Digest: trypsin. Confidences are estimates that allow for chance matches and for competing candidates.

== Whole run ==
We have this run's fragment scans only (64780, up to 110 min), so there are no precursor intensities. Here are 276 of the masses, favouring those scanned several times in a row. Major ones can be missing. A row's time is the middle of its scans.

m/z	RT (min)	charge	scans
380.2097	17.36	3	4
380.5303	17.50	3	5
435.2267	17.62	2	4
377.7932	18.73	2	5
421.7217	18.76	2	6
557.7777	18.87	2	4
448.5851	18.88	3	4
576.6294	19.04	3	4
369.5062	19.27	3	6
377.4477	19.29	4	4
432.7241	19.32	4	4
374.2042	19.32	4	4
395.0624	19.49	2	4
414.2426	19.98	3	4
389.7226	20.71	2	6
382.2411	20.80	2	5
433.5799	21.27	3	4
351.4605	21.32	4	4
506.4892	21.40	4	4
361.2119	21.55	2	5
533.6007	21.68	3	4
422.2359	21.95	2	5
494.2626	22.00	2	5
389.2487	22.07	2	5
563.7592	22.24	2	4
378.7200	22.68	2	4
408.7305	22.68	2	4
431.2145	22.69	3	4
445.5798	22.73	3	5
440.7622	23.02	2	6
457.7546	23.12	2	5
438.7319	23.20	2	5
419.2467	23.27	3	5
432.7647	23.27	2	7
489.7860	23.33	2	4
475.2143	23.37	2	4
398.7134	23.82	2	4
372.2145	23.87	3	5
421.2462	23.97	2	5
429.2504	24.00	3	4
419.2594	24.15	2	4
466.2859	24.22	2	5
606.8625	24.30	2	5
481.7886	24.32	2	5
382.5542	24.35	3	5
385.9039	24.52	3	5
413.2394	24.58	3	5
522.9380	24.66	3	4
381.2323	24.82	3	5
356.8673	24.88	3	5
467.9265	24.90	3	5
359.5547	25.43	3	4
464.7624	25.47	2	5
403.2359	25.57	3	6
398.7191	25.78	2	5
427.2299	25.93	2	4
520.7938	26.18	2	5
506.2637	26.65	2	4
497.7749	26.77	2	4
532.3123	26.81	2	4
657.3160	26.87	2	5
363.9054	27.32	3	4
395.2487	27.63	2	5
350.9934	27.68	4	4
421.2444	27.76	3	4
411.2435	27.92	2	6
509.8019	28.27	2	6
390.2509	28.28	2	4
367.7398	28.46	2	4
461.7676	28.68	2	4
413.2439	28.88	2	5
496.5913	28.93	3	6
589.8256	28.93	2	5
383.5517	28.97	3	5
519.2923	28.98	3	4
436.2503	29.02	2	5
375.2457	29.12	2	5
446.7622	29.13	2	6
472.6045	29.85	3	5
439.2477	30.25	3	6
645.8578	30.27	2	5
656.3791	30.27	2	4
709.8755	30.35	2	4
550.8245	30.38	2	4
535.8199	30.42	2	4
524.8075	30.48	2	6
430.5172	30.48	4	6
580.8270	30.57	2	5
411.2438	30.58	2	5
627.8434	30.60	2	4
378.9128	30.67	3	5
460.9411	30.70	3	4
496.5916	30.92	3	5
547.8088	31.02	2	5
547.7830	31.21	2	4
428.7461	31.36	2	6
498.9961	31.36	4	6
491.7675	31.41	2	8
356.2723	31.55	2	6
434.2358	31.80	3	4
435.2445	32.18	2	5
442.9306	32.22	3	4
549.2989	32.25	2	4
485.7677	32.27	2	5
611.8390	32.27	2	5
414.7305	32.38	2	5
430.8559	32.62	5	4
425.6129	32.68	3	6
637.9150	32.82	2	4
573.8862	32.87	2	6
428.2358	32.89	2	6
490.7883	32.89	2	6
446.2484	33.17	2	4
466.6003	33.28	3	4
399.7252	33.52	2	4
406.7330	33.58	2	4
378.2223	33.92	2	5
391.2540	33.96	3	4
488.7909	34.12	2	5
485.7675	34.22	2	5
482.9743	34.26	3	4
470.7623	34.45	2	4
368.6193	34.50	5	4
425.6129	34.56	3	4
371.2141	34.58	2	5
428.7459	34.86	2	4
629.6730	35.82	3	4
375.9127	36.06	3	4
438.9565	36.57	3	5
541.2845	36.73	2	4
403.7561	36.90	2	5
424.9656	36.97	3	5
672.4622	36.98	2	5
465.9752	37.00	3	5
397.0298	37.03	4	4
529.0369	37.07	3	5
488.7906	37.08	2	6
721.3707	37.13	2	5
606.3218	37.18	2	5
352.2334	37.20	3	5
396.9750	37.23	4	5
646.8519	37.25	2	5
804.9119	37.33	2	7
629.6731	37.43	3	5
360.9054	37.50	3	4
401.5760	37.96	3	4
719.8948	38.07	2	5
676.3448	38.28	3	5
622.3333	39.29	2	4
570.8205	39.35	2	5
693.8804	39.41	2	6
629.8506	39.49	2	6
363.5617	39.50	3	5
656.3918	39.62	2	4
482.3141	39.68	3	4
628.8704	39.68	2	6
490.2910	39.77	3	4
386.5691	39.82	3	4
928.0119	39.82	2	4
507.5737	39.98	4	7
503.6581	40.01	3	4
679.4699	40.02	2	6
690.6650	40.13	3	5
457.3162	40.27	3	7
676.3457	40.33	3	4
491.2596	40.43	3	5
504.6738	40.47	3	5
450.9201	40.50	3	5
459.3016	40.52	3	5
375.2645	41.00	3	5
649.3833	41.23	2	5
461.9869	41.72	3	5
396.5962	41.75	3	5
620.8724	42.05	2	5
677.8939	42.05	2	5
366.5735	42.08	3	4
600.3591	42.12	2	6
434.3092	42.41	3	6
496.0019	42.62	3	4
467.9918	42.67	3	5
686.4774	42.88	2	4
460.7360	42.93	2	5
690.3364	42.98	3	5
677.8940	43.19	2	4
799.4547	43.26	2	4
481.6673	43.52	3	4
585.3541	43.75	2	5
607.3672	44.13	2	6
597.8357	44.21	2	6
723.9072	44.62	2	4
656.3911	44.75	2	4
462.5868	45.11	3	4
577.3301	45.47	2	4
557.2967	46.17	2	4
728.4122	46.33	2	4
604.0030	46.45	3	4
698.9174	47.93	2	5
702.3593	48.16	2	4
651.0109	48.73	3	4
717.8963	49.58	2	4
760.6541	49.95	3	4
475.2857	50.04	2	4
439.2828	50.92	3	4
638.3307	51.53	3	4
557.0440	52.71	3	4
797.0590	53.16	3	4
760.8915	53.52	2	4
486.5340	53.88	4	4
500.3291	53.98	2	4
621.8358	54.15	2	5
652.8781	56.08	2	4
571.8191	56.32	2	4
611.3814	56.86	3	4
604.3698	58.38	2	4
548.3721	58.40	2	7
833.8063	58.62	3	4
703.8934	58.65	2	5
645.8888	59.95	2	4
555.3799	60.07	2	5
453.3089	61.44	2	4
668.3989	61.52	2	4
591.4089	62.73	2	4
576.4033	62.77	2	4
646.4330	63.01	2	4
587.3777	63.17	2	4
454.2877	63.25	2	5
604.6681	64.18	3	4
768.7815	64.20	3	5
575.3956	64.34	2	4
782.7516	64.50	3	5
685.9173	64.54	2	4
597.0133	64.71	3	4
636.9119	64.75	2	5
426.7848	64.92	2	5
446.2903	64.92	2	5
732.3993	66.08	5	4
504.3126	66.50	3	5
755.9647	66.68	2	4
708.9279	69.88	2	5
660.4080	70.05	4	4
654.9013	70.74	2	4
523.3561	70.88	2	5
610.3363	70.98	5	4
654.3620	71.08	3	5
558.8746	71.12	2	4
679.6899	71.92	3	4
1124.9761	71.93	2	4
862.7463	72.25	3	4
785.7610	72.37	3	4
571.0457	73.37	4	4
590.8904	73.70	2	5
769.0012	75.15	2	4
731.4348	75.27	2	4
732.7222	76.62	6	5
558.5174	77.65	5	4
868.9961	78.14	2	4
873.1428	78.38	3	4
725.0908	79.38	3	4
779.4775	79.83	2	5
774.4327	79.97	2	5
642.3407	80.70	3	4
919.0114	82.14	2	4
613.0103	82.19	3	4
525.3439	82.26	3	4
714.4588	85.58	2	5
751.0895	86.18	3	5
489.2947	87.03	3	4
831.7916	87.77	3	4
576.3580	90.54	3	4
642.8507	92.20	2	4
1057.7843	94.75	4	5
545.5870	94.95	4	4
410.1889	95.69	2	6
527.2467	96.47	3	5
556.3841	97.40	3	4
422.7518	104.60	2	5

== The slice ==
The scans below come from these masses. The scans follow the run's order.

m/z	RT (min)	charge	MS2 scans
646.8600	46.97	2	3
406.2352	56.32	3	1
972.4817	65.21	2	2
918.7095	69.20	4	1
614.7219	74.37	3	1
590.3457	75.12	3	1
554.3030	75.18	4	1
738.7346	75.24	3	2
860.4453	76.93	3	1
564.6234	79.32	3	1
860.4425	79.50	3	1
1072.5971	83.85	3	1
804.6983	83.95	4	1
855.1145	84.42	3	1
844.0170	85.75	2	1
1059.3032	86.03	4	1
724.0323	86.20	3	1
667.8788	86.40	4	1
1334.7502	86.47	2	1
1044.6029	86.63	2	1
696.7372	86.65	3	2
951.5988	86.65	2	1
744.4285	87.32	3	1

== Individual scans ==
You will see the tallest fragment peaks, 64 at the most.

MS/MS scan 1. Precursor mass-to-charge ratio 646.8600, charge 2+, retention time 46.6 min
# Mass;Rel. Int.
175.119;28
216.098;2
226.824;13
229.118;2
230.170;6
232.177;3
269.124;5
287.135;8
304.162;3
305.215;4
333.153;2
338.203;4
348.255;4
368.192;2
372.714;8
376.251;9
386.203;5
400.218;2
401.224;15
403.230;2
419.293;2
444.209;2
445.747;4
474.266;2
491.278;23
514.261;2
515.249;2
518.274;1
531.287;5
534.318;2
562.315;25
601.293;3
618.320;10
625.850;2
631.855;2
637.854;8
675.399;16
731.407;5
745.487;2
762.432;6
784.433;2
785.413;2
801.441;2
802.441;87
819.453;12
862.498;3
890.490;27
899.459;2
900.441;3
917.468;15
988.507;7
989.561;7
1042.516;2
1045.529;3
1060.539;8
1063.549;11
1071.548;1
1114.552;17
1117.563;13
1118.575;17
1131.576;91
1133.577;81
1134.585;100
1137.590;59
Marked peaks:
| m/z | ion |
|---|---|
| 175.119 | y1 |
| 304.162 | y2 |
| 403.230 | y3 |
| 474.266 | y4 |
| 531.287 | y5 |
| 618.320 | y6 |
| 731.407 | y7 |
| 802.441 | y8 |
| 917.468 | y9 |
| 376.251 | b1 |
| 491.278 | b2 |
| 562.315 | b3 |
| 675.399 | b4 |
| 762.432 | b5 |
| 819.453 | b6 |
| 890.490 | b7 |
| 989.561 | b8 |
| 287.135 | y2-NH3 |
| 386.203 | y3-NH3 |
| 514.261 | y5-NH3 |
| 601.293 | y6-NH3 |
| 784.433 | y8-H2O |
| 785.413 | y8-NH3 |
| 899.459 | y9-H2O |
| 900.441 | y9-NH3 |
| 801.441 | b6-H2O |
| 348.255 | a1 |
| 534.318 | a3 |
| 862.498 | a7 |
| 637.854 | prec-H2O 2+ |
| 216.098 | internal-SGA |
| 305.215 | intact tag |
Assignment: (+304.21)-ADAISGAVER (confidence 0.99)

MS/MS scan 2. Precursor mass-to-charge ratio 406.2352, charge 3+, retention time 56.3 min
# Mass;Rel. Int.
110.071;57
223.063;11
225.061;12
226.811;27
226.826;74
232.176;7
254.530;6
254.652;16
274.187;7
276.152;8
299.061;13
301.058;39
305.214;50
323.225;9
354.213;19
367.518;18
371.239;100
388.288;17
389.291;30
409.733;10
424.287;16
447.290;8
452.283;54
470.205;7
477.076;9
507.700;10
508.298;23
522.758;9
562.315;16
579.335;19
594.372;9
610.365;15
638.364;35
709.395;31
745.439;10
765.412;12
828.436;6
Marked peaks:
| m/z | ion |
|---|---|
| 274.187 | y2 |
| 371.239 | y3 |
| 508.298 | y4 |
| 254.652 | y4 2+ |
| 579.335 | y5 |
| 765.412 | y6 |
| 452.283 | b1 |
| 638.364 | b2 |
| 709.395 | b3 |
| 354.213 | y3-NH3 |
| 562.315 | y5-NH3 |
| 424.287 | a1 |
| 610.365 | a2 |
| 110.071 | immonium H |
| 305.214 | intact tag |
Assignment: (+304.21)-FWAHPVR (confidence 0.99)

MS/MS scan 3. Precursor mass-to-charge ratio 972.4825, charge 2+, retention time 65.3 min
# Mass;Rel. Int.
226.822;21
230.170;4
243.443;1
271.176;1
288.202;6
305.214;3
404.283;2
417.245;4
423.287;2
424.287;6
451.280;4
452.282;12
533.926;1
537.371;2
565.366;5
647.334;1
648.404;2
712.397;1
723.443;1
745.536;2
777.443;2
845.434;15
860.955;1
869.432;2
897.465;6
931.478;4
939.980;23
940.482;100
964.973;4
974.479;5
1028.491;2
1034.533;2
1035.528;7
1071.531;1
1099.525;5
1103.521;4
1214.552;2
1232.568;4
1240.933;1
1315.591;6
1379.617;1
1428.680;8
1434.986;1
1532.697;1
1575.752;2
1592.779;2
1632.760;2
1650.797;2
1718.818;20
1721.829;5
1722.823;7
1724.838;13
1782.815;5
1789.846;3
Marked peaks:
| m/z | ion |
|---|---|
| 288.202 | y2 |
| 417.245 | y3 |
| 647.334 | y5 |
| 845.434 | y7 |
| 974.479 | y8 |
| 1103.521 | y9 |
| 1232.568 | y10 |
| 452.282 | b1 |
| 565.366 | b2 |
| 712.397 | b3 |
| 1099.525 | b6 |
| 271.176 | y2-NH3 |
| 1214.552 | y10-H2O |
| 1315.591 | y11-CH4SO |
| 1428.680 | y12-CH4SO |
| 648.404 | b3-CH4SO |
| 777.443 | b4-CH4SO |
| 1035.528 | b6-CH4SO |
| 424.287 | a1 |
| 537.371 | a2 |
| 1071.531 | a6 |
| 940.482 | prec-CH4SO 2+ |
| 305.214 | intact tag |
Assignment: (+304.21)-FLM(+15.99)EEEPTTEEIR (confidence 0.99)

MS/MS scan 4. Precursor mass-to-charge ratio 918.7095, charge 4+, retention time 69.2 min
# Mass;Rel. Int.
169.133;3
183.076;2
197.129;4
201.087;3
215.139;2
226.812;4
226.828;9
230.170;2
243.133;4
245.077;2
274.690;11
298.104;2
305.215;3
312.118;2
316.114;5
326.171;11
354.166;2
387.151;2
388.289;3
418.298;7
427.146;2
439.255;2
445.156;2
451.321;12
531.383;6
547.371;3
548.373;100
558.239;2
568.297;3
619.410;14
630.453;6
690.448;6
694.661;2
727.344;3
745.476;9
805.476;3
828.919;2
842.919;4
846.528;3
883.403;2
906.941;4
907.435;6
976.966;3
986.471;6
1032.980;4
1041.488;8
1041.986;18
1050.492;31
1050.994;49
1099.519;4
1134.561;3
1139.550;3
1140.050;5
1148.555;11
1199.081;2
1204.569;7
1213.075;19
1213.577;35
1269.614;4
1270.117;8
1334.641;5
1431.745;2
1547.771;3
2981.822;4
Marked peaks:
| m/z | ion |
|---|---|
| 451.321 | y1 |
| 548.373 | y2 |
| 274.690 | y2 2+ |
| 619.410 | y3 |
| 690.448 | y4 |
| 805.476 | y5 |
| 418.298 | b1 |
| 531.383 | b2 |
| 630.453 | b3 |
| 745.476 | b4 |
| 846.528 | b5 |
| 1431.745 | b11 |
| 906.941 | b14 2+ |
| 1050.492 | b17 2+ |
| 1148.555 | b19 2+ |
| 1213.075 | b20 2+ |
| 1269.614 | b21 2+ |
| 976.966 | b16-H2O 2+ |
| 1041.488 | b17-H2O 2+ |
| 1041.986 | b17-NH3 2+ |
| 1139.550 | b19-H2O 2+ |
| 1140.050 | b19-NH3 2+ |
| 1204.569 | b20-NH3 2+ |
| 169.133 | internal-PV-CO |
| 183.076 | internal-EA-H2O |
| 197.129 | internal-PV |
| 201.087 | internal-EA |
| 215.139 | internal-EI-CO |
| 243.133 | internal-EI |
| 245.077 | internal-ED |
| 298.104 | internal-AED-H2O |
| 316.114 | internal-AED |
| 326.171 | internal-EPV |
| 387.151 | internal-AEDA |
| 439.255 | internal-PVEI |
| 445.156 | internal-EAED |
| 568.297 | internal-PVEIE |
| 305.215 | intact tag |
| 907.435 | b14 2+ 13C |
| 1050.994 | b17 2+ 13C |
| 1213.577 | b20 2+ 13C |
| 1270.117 | b21 2+ 13C |
Assignment: (+304.21)-LLVDTNGNNGEDHEGTEPVEIEAEDAAPK(+304.21) (confidence 0.99)

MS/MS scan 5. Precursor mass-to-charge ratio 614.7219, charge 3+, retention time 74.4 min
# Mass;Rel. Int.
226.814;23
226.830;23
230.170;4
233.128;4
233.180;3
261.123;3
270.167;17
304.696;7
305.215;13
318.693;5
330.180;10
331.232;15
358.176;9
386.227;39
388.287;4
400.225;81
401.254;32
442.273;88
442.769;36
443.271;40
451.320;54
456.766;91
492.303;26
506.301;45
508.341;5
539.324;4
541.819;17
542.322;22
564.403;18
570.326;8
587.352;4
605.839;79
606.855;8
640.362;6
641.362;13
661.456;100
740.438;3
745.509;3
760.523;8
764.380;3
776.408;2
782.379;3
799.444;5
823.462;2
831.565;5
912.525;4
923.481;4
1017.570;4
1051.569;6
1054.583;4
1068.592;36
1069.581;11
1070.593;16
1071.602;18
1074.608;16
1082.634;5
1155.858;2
Marked peaks:
| m/z | ion |
|---|---|
| 451.320 | y1 |
| 564.403 | y2 |
| 661.456 | y3 |
| 331.232 | y3 2+ |
| 760.523 | y4 |
| 831.565 | y5 |
| 442.273 | b1 |
| 539.324 | b2 |
| 270.167 | b2 2+ |
| 318.693 | b3 2+ |
| 799.444 | b4 |
| 400.225 | b4 2+ |
| 912.525 | b5 |
| 456.766 | b5 2+ |
| 506.301 | b6 2+ |
| 1082.634 | b7 |
| 541.819 | b7 2+ |
| 233.128 | internal-PY-CO |
| 261.123 | internal-PY |
| 358.176 | internal-PPY |
| 570.326 | internal-PPYLV |
| 641.362 | internal-PPYLVA |
| 305.215 | intact tag |
| 542.322 | b7 2+ 13C |
Assignment: (+304.21)-HPPYLVAVPLK(+304.21) (confidence 0.99)

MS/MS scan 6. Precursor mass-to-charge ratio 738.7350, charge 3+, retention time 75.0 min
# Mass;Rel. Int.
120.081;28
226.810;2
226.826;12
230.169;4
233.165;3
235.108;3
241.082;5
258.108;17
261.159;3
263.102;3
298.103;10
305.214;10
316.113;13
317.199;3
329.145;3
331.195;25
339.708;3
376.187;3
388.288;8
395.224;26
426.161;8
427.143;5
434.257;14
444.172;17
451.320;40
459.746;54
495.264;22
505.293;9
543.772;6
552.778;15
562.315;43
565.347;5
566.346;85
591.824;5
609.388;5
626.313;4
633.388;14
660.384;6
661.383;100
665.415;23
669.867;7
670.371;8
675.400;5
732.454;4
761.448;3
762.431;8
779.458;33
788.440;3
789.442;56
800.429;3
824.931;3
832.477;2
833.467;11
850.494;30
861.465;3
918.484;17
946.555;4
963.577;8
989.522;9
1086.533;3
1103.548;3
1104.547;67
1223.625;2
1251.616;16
Marked peaks:
| m/z | ion |
|---|---|
| 451.320 | y1 |
| 566.346 | y2 |
| 665.415 | y3 |
| 779.458 | y4 |
| 850.494 | y5 |
| 963.577 | y6 |
| 434.257 | b1 |
| 505.293 | b2 |
| 562.315 | b3 |
| 661.383 | b4 |
| 789.442 | b5 |
| 918.484 | b6 |
| 989.522 | b7 |
| 1104.547 | b8 |
| 1251.616 | b9 |
| 761.448 | y4-H2O |
| 762.431 | y4-NH3 |
| 832.477 | y5-H2O |
| 833.467 | y5-NH3 |
| 946.555 | y6-NH3 |
| 1086.533 | b8-H2O |
| 633.388 | a4 |
| 1223.625 | a9 |
| 233.165 | internal-FL-CO |
| 235.108 | internal-DF-CO |
| 258.108 | internal-QE |
| 261.159 | internal-FL |
| 263.102 | internal-DF |
| 298.103 | internal-EAD-H2O |
| 316.113 | internal-EAD |
| 329.145 | internal-QEA |
| 376.187 | internal-DFL |
| 444.172 | internal-QEAD |
| 120.081 | immonium F |
| 305.214 | intact tag |
Assignment: (+304.21)-EAGVQEADFLANVDK(+304.21) (confidence 0.99)

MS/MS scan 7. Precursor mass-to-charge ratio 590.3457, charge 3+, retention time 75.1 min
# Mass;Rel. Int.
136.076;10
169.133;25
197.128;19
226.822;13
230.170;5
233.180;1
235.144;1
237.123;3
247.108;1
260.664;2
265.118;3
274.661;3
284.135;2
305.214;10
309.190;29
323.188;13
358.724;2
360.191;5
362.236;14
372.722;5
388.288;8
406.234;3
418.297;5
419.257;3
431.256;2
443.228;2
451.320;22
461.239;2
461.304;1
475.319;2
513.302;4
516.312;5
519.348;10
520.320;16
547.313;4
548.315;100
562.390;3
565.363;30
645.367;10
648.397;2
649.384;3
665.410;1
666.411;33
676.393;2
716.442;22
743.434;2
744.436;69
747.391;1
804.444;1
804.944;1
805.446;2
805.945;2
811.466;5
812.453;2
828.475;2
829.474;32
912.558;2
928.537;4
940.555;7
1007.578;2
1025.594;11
Marked peaks:
| m/z | ion |
|---|---|
| 451.320 | y1 |
| 565.363 | y2 |
| 666.411 | y3 |
| 829.474 | y4 |
| 928.537 | y5 |
| 1025.594 | y6 |
| 513.302 | y6 2+ |
| 362.236 | b1 |
| 548.315 | b2 |
| 645.367 | b3 |
| 744.436 | b4 |
| 940.555 | b6 |
| 648.397 | y3-H2O |
| 649.384 | y3-NH3 |
| 811.466 | y4-H2O |
| 812.453 | y4-NH3 |
| 406.234 | y4-H2O 2+ |
| 1007.578 | y6-H2O |
| 520.320 | a2 |
| 716.442 | a4 |
| 912.558 | a6 |
| 169.133 | internal-PV-CO |
| 197.128 | internal-PV |
| 237.123 | internal-YT-CO |
| 247.108 | internal-YT-H2O |
| 265.118 | internal-YT |
| 360.191 | internal-PVY |
| 461.239 | internal-PVYT |
| 136.076 | immonium Y |
| 305.214 | intact tag |
Assignment: (+304.21)-GWPVPVYTNK(+304.21) (confidence 0.99)

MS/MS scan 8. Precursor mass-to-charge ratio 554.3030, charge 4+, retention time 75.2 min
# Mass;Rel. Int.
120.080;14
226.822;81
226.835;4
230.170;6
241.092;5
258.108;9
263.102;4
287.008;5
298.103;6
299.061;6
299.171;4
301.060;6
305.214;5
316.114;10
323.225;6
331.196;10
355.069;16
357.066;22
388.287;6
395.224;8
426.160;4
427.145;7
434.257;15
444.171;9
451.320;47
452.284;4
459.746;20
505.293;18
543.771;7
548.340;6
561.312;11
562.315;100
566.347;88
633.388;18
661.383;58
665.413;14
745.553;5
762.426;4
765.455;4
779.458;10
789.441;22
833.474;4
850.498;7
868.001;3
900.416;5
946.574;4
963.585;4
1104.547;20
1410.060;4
Same neutral mass as scan 6, in a different charge state and at about the same time. The peaks in common include scan 6's b5, b8, y1, y2, y3, y4, y5 and y6.
Marked peaks:
| m/z | ion |
|---|---|
| 451.320 | y1 |
| 566.347 | y2 |
| 665.413 | y3 |
| 779.458 | y4 |
| 850.498 | y5 |
| 963.585 | y6 |
| 434.257 | b1 |
| 505.293 | b2 |
| 562.315 | b3 |
| 661.383 | b4 |
| 789.441 | b5 |
| 1104.547 | b8 |
| 548.340 | y2-H2O |
| 762.426 | y4-NH3 |
| 833.474 | y5-NH3 |
| 633.388 | a4 |
| 258.108 | internal-QE |
| 263.102 | internal-DF |
| 298.103 | internal-EAD-H2O |
| 299.171 | internal-LAN |
| 316.114 | internal-EAD |
| 444.171 | internal-QEAD |
| 120.080 | immonium F |
| 305.214 | intact tag |
Assignment: (+304.21)-EAGVQEADFLANVDK(+304.21) (confidence 0.99)

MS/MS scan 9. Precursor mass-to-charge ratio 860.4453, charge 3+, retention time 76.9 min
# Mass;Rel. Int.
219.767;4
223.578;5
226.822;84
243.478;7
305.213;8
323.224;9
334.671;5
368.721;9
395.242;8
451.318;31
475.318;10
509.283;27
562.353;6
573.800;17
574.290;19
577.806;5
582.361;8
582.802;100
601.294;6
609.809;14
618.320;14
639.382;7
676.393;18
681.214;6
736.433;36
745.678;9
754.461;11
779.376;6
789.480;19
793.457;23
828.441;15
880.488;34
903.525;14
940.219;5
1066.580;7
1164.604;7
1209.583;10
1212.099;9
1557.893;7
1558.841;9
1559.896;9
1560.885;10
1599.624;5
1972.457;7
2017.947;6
Marked peaks:
| m/z | ion |
|---|---|
| 451.318 | y1 |
| 582.361 | y2 |
| 639.382 | y3 |
| 736.433 | y4 |
| 368.721 | y4 2+ |
| 793.457 | y5 |
| 880.488 | y6 |
| 1066.580 | y8 |
| 475.318 | b2 |
| 562.353 | b3 |
| 676.393 | b4 |
| 789.480 | b5 |
| 903.525 | b6 |
| 1164.604 | b8 |
| 305.213 | intact tag |
Assignment: (+304.21)-GISNLNNM(+15.99)AMFSVSGPGMK(+304.21) (confidence 0.99)

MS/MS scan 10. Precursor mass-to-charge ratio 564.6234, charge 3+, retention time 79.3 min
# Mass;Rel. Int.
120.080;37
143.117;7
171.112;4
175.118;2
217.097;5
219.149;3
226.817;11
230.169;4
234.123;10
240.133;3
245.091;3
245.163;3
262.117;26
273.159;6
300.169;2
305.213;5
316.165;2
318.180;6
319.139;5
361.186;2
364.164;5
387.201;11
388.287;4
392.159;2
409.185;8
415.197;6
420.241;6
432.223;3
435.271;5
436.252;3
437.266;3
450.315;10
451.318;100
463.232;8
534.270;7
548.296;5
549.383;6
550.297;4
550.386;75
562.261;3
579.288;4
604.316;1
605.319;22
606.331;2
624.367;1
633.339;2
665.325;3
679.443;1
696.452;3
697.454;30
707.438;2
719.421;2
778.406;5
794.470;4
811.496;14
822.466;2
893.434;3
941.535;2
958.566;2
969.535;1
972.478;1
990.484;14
Marked peaks:
| m/z | ion |
|---|---|
| 175.118 | y1 |
| 435.271 | y3 |
| 550.297 | y4 |
| 665.325 | y5 |
| 778.406 | y6 |
| 893.434 | y7 |
| 990.484 | y8 |
| 420.241 | b1 |
| 548.296 | b2 |
| 605.319 | b3 |
| 972.478 | y8-H2O |
| 120.080 | immonium F |
| 305.213 | intact tag |
Assignment: (+304.21)-DQGPPDLDDIFR (confidence 0.99)

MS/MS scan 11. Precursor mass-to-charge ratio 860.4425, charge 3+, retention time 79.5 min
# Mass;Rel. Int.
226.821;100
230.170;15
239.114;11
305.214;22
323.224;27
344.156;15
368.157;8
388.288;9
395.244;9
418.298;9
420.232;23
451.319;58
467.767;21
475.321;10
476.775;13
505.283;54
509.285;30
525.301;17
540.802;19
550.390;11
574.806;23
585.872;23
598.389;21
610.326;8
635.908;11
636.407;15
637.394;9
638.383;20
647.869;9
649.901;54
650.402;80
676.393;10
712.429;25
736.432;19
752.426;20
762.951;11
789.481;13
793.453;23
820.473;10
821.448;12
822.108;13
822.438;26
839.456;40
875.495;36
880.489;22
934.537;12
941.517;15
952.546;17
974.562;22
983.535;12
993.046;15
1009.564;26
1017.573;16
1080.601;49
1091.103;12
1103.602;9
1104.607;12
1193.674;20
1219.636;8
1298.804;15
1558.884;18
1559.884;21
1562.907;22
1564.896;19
The same precursor as scan 9, but 3 min later. A modification may sit on another residue here, which would move the fragments between the two sites. Shared peaks include that scan's b2, b4, b5, y1, y4, y5 and y6.
Marked peaks:
| m/z | ion |
|---|---|
| 451.319 | y1 |
| 736.432 | y4 |
| 793.453 | y5 |
| 880.489 | y6 |
| 475.321 | b2 |
| 676.393 | b4 |
| 789.481 | b5 |
| 1017.573 | b7 |
| 1219.636 | b9 |
| 305.214 | intact tag |
Assignment: (+304.21)-GISNLNNMAM(+15.99)FSVSGPGMK(+304.21) (confidence 0.90)

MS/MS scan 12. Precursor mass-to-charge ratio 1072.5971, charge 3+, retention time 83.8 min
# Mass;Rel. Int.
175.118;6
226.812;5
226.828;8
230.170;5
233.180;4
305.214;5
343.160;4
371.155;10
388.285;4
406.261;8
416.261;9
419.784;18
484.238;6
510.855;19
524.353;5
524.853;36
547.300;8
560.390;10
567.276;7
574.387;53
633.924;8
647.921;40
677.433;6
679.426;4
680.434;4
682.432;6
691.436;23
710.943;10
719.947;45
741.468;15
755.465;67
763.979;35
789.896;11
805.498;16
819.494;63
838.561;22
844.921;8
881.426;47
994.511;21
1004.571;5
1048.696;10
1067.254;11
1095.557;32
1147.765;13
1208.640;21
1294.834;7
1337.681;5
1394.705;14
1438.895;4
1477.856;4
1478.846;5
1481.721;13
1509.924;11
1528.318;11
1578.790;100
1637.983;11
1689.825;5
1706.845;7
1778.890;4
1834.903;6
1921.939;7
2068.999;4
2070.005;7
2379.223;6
Marked peaks:
| m/z | ion |
|---|---|
| 175.118 | y1 |
| 416.261 | y4 |
| 547.300 | y5 |
| 881.426 | y8 |
| 994.511 | y9 |
| 1095.557 | y10 |
| 1208.640 | y11 |
| 1337.681 | y12 |
| 1394.705 | y13 |
| 1578.790 | y15 |
| 789.896 | y15 2+ |
| 1706.845 | y16 |
| 1834.903 | y18 |
| 1921.939 | y19 |
| 2068.999 | y20 |
| 406.261 | b1 |
| 838.561 | b2 |
| 419.784 | b2 2+ |
| 1048.696 | b4 |
| 524.853 | b4 2+ |
| 1147.765 | b5 |
| 574.387 | b5 2+ |
| 1294.834 | b6 |
| 647.921 | b6 2+ |
| 691.436 | b7 2+ |
| 1438.895 | b8 |
| 719.947 | b8 2+ |
| 1509.924 | b9 |
| 755.465 | b9 2+ |
| 1637.983 | b10 |
| 819.494 | b10 2+ |
| 1004.571 | b14 2+ |
| 1689.825 | y16-NH3 |
| 844.921 | y16-H2O 2+ |
| 682.432 | b7-H2O 2+ |
| 710.943 | b8-H2O 2+ |
| 371.155 | internal-PSGE |
| 484.238 | internal-PSGEL |
| 305.214 | intact tag |
| 2070.005 | y20 13C |
Assignment: (+304.21)-TK(+304.21)PIVFSGAQPSGELTIGNYMGALR (confidence 0.99)

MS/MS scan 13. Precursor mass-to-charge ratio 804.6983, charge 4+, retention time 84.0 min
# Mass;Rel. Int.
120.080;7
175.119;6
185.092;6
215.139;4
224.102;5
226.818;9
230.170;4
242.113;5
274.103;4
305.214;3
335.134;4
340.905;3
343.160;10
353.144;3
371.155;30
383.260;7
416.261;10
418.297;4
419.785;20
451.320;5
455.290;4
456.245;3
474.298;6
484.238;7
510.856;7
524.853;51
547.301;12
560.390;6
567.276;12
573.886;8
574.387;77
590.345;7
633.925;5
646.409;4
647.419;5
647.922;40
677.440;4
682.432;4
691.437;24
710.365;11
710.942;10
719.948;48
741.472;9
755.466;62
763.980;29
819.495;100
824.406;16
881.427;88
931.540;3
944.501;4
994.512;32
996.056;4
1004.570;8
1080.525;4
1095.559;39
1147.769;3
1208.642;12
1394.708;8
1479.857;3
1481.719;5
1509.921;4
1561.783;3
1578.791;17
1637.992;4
Same neutral mass as scan 12, in a different charge state and at about the same time. The peaks in common include scan 12's y4, y5, y8, y9, y10, y11, y13 and y15.
Marked peaks:
| m/z | ion |
|---|---|
| 175.119 | y1 |
| 416.261 | y4 |
| 547.301 | y5 |
| 710.365 | y6 |
| 824.406 | y7 |
| 881.427 | y8 |
| 994.512 | y9 |
| 1095.559 | y10 |
| 1208.642 | y11 |
| 1394.708 | y13 |
| 1578.791 | y15 |
| 419.785 | b2 2+ |
| 524.853 | b4 2+ |
| 1147.769 | b5 |
| 574.387 | b5 2+ |
| 647.922 | b6 2+ |
| 691.437 | b7 2+ |
| 719.948 | b8 2+ |
| 1509.921 | b9 |
| 755.466 | b9 2+ |
| 1637.992 | b10 |
| 819.495 | b10 2+ |
| 1004.570 | b14 2+ |
| 682.432 | b7-H2O 2+ |
| 710.942 | b8-H2O 2+ |
| 931.540 | b13-NH3 2+ |
| 996.056 | b14-NH3 2+ |
| 185.092 | internal-PS |
| 215.139 | internal-LT |
| 224.102 | internal-PSG-H2O |
| 242.113 | internal-PSG |
| 274.103 | internal-SGE |
| 335.134 | internal-GNY |
| 371.155 | internal-PSGE |
| 484.238 | internal-PSGEL |
| 120.080 | immonium F |
| 305.214 | intact tag |
Assignment: (+304.21)-TK(+304.21)PIVFSGAQPSGELTIGNYMGALR (confidence 0.99)

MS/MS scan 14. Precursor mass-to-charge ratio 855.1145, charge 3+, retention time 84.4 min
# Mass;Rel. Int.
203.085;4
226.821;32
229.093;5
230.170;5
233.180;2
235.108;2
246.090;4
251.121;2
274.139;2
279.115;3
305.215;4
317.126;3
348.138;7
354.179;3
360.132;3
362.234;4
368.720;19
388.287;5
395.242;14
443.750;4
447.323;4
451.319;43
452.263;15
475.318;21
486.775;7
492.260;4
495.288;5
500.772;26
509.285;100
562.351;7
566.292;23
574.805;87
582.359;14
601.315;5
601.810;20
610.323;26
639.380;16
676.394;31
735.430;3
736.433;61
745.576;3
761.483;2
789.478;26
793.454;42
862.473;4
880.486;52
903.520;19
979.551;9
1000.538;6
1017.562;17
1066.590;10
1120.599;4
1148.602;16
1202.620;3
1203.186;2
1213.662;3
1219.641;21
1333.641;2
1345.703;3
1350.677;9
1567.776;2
Relative to scan 11, this peptide measures about 15.98 Da lighter. Shared peaks include that scan's b4, b5, b7, b9, y1, y4, y5 and y6.
Marked peaks:
| m/z | ion |
|---|---|
| 451.319 | y1 |
| 582.359 | y2 |
| 639.380 | y3 |
| 736.433 | y4 |
| 368.720 | y4 2+ |
| 793.454 | y5 |
| 880.486 | y6 |
| 979.551 | y7 |
| 1066.590 | y8 |
| 1213.662 | y9 |
| 362.234 | b1 |
| 475.318 | b2 |
| 562.351 | b3 |
| 676.394 | b4 |
| 789.478 | b5 |
| 903.520 | b6 |
| 1017.562 | b7 |
| 1148.602 | b8 |
| 1219.641 | b9 |
| 1350.677 | b10 |
| 862.473 | y6-H2O |
| 1000.538 | b7-NH3 |
| 1202.620 | b9-NH3 |
| 447.323 | a2 |
| 761.483 | a5 |
| 203.085 | internal-MA |
| 229.093 | internal-NN |
| 235.108 | internal-FS |
| 246.090 | internal-NM |
| 251.121 | internal-MF-CO |
| 274.139 | internal-SVS |
| 279.115 | internal-MF |
| 317.126 | internal-NMA |
| 360.132 | internal-NNM |
| 305.215 | intact tag |
Assignment: (+304.21)-GISNLNNMAMFSVSGPGMK(+304.21) (confidence 0.99)

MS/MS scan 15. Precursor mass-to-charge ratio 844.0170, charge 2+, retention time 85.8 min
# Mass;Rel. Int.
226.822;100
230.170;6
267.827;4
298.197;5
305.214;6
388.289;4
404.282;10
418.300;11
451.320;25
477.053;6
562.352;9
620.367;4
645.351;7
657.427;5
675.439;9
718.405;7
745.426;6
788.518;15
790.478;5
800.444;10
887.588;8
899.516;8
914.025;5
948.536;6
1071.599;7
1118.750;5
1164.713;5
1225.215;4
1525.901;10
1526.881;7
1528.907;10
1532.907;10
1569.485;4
Marked peaks:
| m/z | ion |
|---|---|
| 451.320 | y1 |
| 800.444 | y4 |
| 899.516 | y5 |
| 404.282 | b1 |
| 562.352 | b3 |
| 675.439 | b4 |
| 788.518 | b5 |
| 887.588 | b6 |
| 657.427 | b4-H2O |
| 305.214 | intact tag |
Assignment: (+304.21)-VGTILVSFDK(+304.21) (confidence 0.99)

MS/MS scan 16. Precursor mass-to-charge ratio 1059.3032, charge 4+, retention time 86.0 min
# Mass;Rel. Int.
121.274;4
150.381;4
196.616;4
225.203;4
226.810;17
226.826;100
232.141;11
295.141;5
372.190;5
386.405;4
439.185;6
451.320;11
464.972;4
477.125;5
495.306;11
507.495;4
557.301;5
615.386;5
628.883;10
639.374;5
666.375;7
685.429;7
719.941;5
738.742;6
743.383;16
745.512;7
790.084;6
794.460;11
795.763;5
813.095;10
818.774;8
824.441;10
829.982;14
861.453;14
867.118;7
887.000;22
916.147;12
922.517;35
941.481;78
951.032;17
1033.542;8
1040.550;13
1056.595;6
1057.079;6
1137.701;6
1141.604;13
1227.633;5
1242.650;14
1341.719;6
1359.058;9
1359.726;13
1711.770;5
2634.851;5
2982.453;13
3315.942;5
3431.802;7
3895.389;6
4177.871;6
Marked peaks:
| m/z | ion |
|---|---|
| 232.141 | y2 |
| 743.383 | y6 |
| 372.190 | y6 2+ |
| 941.481 | y8 |
| 1040.550 | y9 |
| 1141.604 | y10 |
| 1242.650 | y11 |
| 1341.719 | y12 |
| 557.301 | b2 |
| 495.306 | b3 2+ |
| 628.883 | b6 2+ |
| 685.429 | b7 2+ |
| 794.460 | b9 2+ |
| 829.982 | b10 2+ |
| 887.000 | b11 2+ |
| 922.517 | b12 2+ |
| 951.032 | b13 2+ |
| 1056.595 | b15 2+ |
| 824.441 | b19 3+ |
| 867.118 | b20 3+ |
| 916.147 | b21 3+ |
| 719.941 | b8-H2O 2+ |
| 1227.633 | b19-NH3 2+ |
Assignment: (+304.21)-HDK(+304.21)PGILSMANAGPNTNGSQFFVTTVPTPWLDGR (confidence 0.99)

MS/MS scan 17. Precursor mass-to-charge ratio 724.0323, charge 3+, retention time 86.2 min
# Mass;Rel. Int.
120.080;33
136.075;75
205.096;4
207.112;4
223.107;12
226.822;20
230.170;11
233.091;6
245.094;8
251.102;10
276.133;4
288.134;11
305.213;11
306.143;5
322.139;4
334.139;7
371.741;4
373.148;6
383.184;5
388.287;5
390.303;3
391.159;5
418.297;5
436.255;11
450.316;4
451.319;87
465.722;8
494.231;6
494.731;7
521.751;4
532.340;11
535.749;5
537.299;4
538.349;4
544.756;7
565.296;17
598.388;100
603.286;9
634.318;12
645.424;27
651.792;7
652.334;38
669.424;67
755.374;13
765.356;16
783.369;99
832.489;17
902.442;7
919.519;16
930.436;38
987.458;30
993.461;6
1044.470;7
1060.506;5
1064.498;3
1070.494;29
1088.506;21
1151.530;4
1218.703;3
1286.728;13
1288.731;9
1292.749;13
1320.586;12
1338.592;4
Marked peaks:
| m/z | ion |
|---|---|
| 451.319 | y1 |
| 598.388 | y2 |
| 669.424 | y3 |
| 832.489 | y4 |
| 919.519 | y5 |
| 436.255 | b1 |
| 565.296 | b2 |
| 652.334 | b3 |
| 783.369 | b4 |
| 930.436 | b5 |
| 987.458 | b6 |
| 1088.506 | b7 |
| 1338.592 | b9 |
| 634.318 | b3-H2O |
| 765.356 | b4-H2O |
| 1070.494 | b7-H2O |
| 1320.586 | b9-H2O |
| 537.299 | a2 |
| 755.374 | a4 |
| 902.442 | a5 |
| 1060.506 | a7 |
| 205.096 | internal-FG |
| 223.107 | internal-YS-CO |
| 233.091 | internal-YS-H2O |
| 251.102 | internal-YS |
| 288.134 | internal-FGT-H2O |
| 306.143 | internal-FGT |
| 322.139 | internal-GTY |
| 120.080 | immonium F |
| 136.075 | immonium Y |
| 305.213 | intact tag |
Assignment: (+304.21)-MESMFGTYSYAFK(+304.21) (confidence 0.99)

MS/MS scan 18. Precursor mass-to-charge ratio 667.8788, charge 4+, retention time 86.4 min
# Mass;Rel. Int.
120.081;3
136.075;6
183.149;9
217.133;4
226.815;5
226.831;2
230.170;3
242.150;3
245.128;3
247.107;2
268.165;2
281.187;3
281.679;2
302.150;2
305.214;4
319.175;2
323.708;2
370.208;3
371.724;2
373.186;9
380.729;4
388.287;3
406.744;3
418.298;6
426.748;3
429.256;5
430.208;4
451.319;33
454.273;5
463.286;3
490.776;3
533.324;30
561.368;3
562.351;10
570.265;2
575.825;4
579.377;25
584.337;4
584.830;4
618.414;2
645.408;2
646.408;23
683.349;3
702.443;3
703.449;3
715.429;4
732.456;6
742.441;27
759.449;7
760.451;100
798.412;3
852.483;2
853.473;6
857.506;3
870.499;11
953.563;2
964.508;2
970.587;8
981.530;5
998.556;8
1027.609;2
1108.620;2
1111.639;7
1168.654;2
Marked peaks:
| m/z | ion |
|---|---|
| 451.319 | y1 |
| 579.377 | y2 |
| 742.441 | y3 |
| 371.724 | y3 2+ |
| 870.499 | y4 |
| 998.556 | y5 |
| 1111.639 | y6 |
| 418.298 | b1 |
| 533.324 | b2 |
| 646.408 | b3 |
| 760.451 | b4 |
| 857.506 | b5 |
| 970.587 | b6 |
| 1027.609 | b7 |
| 561.368 | y2-H2O |
| 562.351 | y2-NH3 |
| 281.679 | y2-NH3 2+ |
| 852.483 | y4-H2O |
| 853.473 | y4-NH3 |
| 981.530 | y5-NH3 |
| 953.563 | b6-NH3 |
| 1168.654 | b9-NH3 |
| 618.414 | a3 |
| 732.456 | a4 |
| 217.133 | internal-PF-CO |
| 242.150 | internal-QL |
| 245.128 | internal-PF |
| 268.165 | internal-PIG |
| 302.150 | internal-GPF |
| 370.208 | internal-QLQ |
| 373.186 | internal-PFQ |
| 430.208 | internal-GPFQ |
| 120.081 | immonium F |
| 136.075 | immonium Y |
| 305.214 | intact tag |
Assignment: (+304.21)-LDLNPIGTGPFQLQQYQK(+304.21) (confidence 0.99)

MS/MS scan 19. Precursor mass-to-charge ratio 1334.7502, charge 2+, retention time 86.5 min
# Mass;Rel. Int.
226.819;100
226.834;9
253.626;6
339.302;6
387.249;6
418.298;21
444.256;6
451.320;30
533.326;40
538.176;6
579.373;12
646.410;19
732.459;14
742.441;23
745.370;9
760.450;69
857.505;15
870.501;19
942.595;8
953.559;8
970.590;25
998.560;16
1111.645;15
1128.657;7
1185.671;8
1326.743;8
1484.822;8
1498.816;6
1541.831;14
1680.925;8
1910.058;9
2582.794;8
Same neutral mass as scan 18, in a different charge state and at about the same time. Shared peaks include that scan's b5, b6, y1, y2, y3, y4, y5 and y6.
Marked peaks:
| m/z | ion |
|---|---|
| 451.320 | y1 |
| 579.373 | y2 |
| 742.441 | y3 |
| 870.501 | y4 |
| 998.560 | y5 |
| 1111.645 | y6 |
| 418.298 | b1 |
| 533.326 | b2 |
| 646.410 | b3 |
| 760.450 | b4 |
| 857.505 | b5 |
| 970.590 | b6 |
| 1128.657 | b8 |
| 1185.671 | b9 |
| 953.559 | b6-NH3 |
| 732.459 | a4 |
| 942.595 | a6 |
Assignment: (+304.21)-LDLNPIGTGPFQLQQYQK(+304.21) (confidence 0.99)

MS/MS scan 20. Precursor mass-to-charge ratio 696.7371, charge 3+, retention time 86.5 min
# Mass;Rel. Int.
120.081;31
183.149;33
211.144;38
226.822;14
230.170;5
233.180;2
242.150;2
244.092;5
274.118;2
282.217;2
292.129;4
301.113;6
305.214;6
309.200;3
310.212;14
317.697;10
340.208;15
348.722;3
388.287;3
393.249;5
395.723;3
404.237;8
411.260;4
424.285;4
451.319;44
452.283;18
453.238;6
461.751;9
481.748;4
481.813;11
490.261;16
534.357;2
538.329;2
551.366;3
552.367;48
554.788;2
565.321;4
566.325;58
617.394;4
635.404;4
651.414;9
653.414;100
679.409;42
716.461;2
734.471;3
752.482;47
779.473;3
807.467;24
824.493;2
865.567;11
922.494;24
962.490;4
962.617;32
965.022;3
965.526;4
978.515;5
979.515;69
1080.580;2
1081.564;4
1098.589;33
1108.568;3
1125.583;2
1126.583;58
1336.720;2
Marked peaks:
| m/z | ion |
|---|---|
| 451.319 | y1 |
| 552.367 | y2 |
| 653.414 | y3 |
| 752.482 | y4 |
| 865.567 | y5 |
| 962.617 | y6 |
| 481.813 | y6 2+ |
| 452.283 | b1 |
| 566.325 | b2 |
| 679.409 | b3 |
| 807.467 | b4 |
| 922.494 | b5 |
| 979.515 | b6 |
| 1126.583 | b7 |
| 1336.720 | b9 |
| 534.357 | y2-H2O |
| 635.404 | y3-H2O |
| 734.471 | y4-H2O |
| 962.490 | b6-NH3 |
| 1108.568 | b7-H2O |
| 424.285 | a1 |
| 538.329 | a2 |
| 651.414 | a3 |
| 779.473 | a4 |
| 1098.589 | a7 |
| 183.149 | internal-PL-CO |
| 211.144 | internal-PL |
| 242.150 | internal-LQ |
| 244.092 | internal-QD |
| 301.113 | internal-QDG |
| 310.212 | internal-PLV |
| 411.260 | internal-PLVT |
| 120.081 | immonium F |
| 305.214 | intact tag |
Assignment: (+304.21)-FNLQDGFPLVTTK(+304.21) (confidence 0.99)

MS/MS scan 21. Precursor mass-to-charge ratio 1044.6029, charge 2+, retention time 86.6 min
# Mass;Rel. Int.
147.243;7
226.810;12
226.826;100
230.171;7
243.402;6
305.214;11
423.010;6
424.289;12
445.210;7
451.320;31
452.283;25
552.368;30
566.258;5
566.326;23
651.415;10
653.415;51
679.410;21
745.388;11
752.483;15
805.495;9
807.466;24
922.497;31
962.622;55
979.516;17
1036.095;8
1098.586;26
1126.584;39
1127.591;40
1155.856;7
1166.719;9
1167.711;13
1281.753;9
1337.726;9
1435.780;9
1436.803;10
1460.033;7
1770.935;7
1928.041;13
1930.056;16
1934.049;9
Same neutral mass as scan 20, at another charge and at about the same time. The peaks in common include that scan's b5, b6, b7, y1, y2, y3, y4 and y6.
Marked peaks:
| m/z | ion |
|---|---|
| 451.320 | y1 |
| 552.368 | y2 |
| 653.415 | y3 |
| 752.483 | y4 |
| 962.622 | y6 |
| 1166.719 | y8 |
| 452.283 | b1 |
| 566.326 | b2 |
| 679.410 | b3 |
| 807.466 | b4 |
| 922.497 | b5 |
| 979.516 | b6 |
| 1126.584 | b7 |
| 1435.780 | b10 |
| 424.289 | a1 |
| 651.415 | a3 |
| 1098.586 | a7 |
| 1036.095 | prec-NH3 2+ |
| 305.214 | intact tag |
| 1127.591 | b7 13C |
Assignment: (+304.21)-FNLQDGFPLVTTK(+304.21) (confidence 0.99)

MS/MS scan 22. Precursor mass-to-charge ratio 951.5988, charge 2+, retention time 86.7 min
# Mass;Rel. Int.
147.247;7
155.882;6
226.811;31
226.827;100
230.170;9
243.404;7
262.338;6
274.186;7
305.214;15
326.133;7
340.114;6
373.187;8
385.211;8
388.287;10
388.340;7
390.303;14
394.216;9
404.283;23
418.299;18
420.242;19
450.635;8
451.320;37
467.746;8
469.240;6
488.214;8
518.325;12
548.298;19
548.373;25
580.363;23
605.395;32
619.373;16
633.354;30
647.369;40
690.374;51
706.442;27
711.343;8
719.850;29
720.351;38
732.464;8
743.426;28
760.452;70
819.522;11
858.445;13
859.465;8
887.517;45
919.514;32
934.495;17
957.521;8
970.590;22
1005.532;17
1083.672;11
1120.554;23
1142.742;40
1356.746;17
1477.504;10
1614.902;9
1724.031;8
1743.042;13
Marked peaks:
| m/z | ion |
|---|---|
| 451.320 | y1 |
| 548.373 | y2 |
| 605.395 | y3 |
| 706.442 | y4 |
| 819.522 | y5 |
| 1142.742 | y8 |
| 420.242 | b1 |
| 548.298 | b2 |
| 647.369 | b3 |
| 760.452 | b4 |
| 970.590 | b6 |
| 1083.672 | b7 |
| 743.426 | b4-NH3 |
| 619.373 | a3 |
| 305.214 | intact tag |
Assignment: (+304.21)-DQVLPLILTGPK(+304.21) (confidence 0.99)

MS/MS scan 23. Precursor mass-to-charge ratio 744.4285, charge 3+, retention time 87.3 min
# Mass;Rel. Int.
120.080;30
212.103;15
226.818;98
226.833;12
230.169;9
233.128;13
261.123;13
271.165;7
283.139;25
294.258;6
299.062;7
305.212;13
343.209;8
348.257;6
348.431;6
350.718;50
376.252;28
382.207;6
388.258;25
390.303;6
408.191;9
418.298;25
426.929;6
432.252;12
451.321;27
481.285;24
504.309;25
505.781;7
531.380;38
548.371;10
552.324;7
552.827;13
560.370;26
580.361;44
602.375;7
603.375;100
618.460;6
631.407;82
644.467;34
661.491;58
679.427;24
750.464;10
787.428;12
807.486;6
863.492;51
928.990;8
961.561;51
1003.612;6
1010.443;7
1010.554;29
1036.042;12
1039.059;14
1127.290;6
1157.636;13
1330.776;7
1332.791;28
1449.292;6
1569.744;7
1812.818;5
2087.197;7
Marked peaks:
| m/z | ion |
|---|---|
| 451.321 | y1 |
| 580.361 | y2 |
| 679.427 | y3 |
| 750.464 | y4 |
| 807.486 | y5 |
| 961.561 | y7 |
| 481.285 | y7 2+ |
| 376.252 | b1 |
| 504.309 | b2 |
| 603.375 | b3 |
| 863.492 | b5 |
| 1010.554 | b6 |
| 1157.636 | b7 |
| 348.257 | a1 |
| 212.103 | internal-PGG |
| 283.139 | internal-PGGA |
| 382.207 | internal-PGGAV |
| 408.191 | internal-PYF |
| 120.080 | immonium F |
| 305.212 | intact tag |
Assignment: (+304.21)-AQVPYFFLPGGAVEK(+304.21) (confidence 0.99)

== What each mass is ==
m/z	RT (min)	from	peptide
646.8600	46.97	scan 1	(+304.21)-ADAISGAVER
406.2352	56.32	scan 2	(+304.21)-FWAHPVR
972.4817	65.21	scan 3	(+304.21)-FLM(+15.99)EEEPTTEEIR
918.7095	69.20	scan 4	(+304.21)-LLVDTNGNNGEDHEGTEPVEIEAEDAAPK(+304.21)
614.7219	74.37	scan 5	(+304.21)-HPPYLVAVPLK(+304.21)
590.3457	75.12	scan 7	(+304.21)-GWPVPVYTNK(+304.21)
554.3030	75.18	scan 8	(+304.21)-EAGVQEADFLANVDK(+304.21)
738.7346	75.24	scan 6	(+304.21)-EAGVQEADFLANVDK(+304.21)
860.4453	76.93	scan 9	(+304.21)-GISNLNNM(+15.99)AMFSVSGPGMK(+304.21)
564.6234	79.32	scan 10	(+304.21)-DQGPPDLDDIFR
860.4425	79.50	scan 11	(+304.21)-GISNLNNMAM(+15.99)FSVSGPGMK(+304.21)
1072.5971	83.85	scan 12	(+304.21)-TK(+304.21)PIVFSGAQPSGELTIGNYMGALR
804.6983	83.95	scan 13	(+304.21)-TK(+304.21)PIVFSGAQPSGELTIGNYMGALR
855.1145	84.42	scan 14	(+304.21)-GISNLNNMAMFSVSGPGMK(+304.21)
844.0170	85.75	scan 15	(+304.21)-VGTILVSFDK(+304.21)
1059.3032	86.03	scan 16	(+304.21)-HDK(+304.21)PGILSMANAGPNTNGSQFFVTTVPTPWLDGR
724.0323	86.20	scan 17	(+304.21)-MESMFGTYSYAFK(+304.21)
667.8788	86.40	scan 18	(+304.21)-LDLNPIGTGPFQLQQYQK(+304.21)
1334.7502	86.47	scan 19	(+304.21)-LDLNPIGTGPFQLQQYQK(+304.21)
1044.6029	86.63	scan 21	(+304.21)-FNLQDGFPLVTTK(+304.21)
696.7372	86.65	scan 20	(+304.21)-FNLQDGFPLVTTK(+304.21)
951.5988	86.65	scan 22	(+304.21)-DQVLPLILTGPK(+304.21)
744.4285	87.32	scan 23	(+304.21)-AQVPYFFLPGGAVEK(+304.21)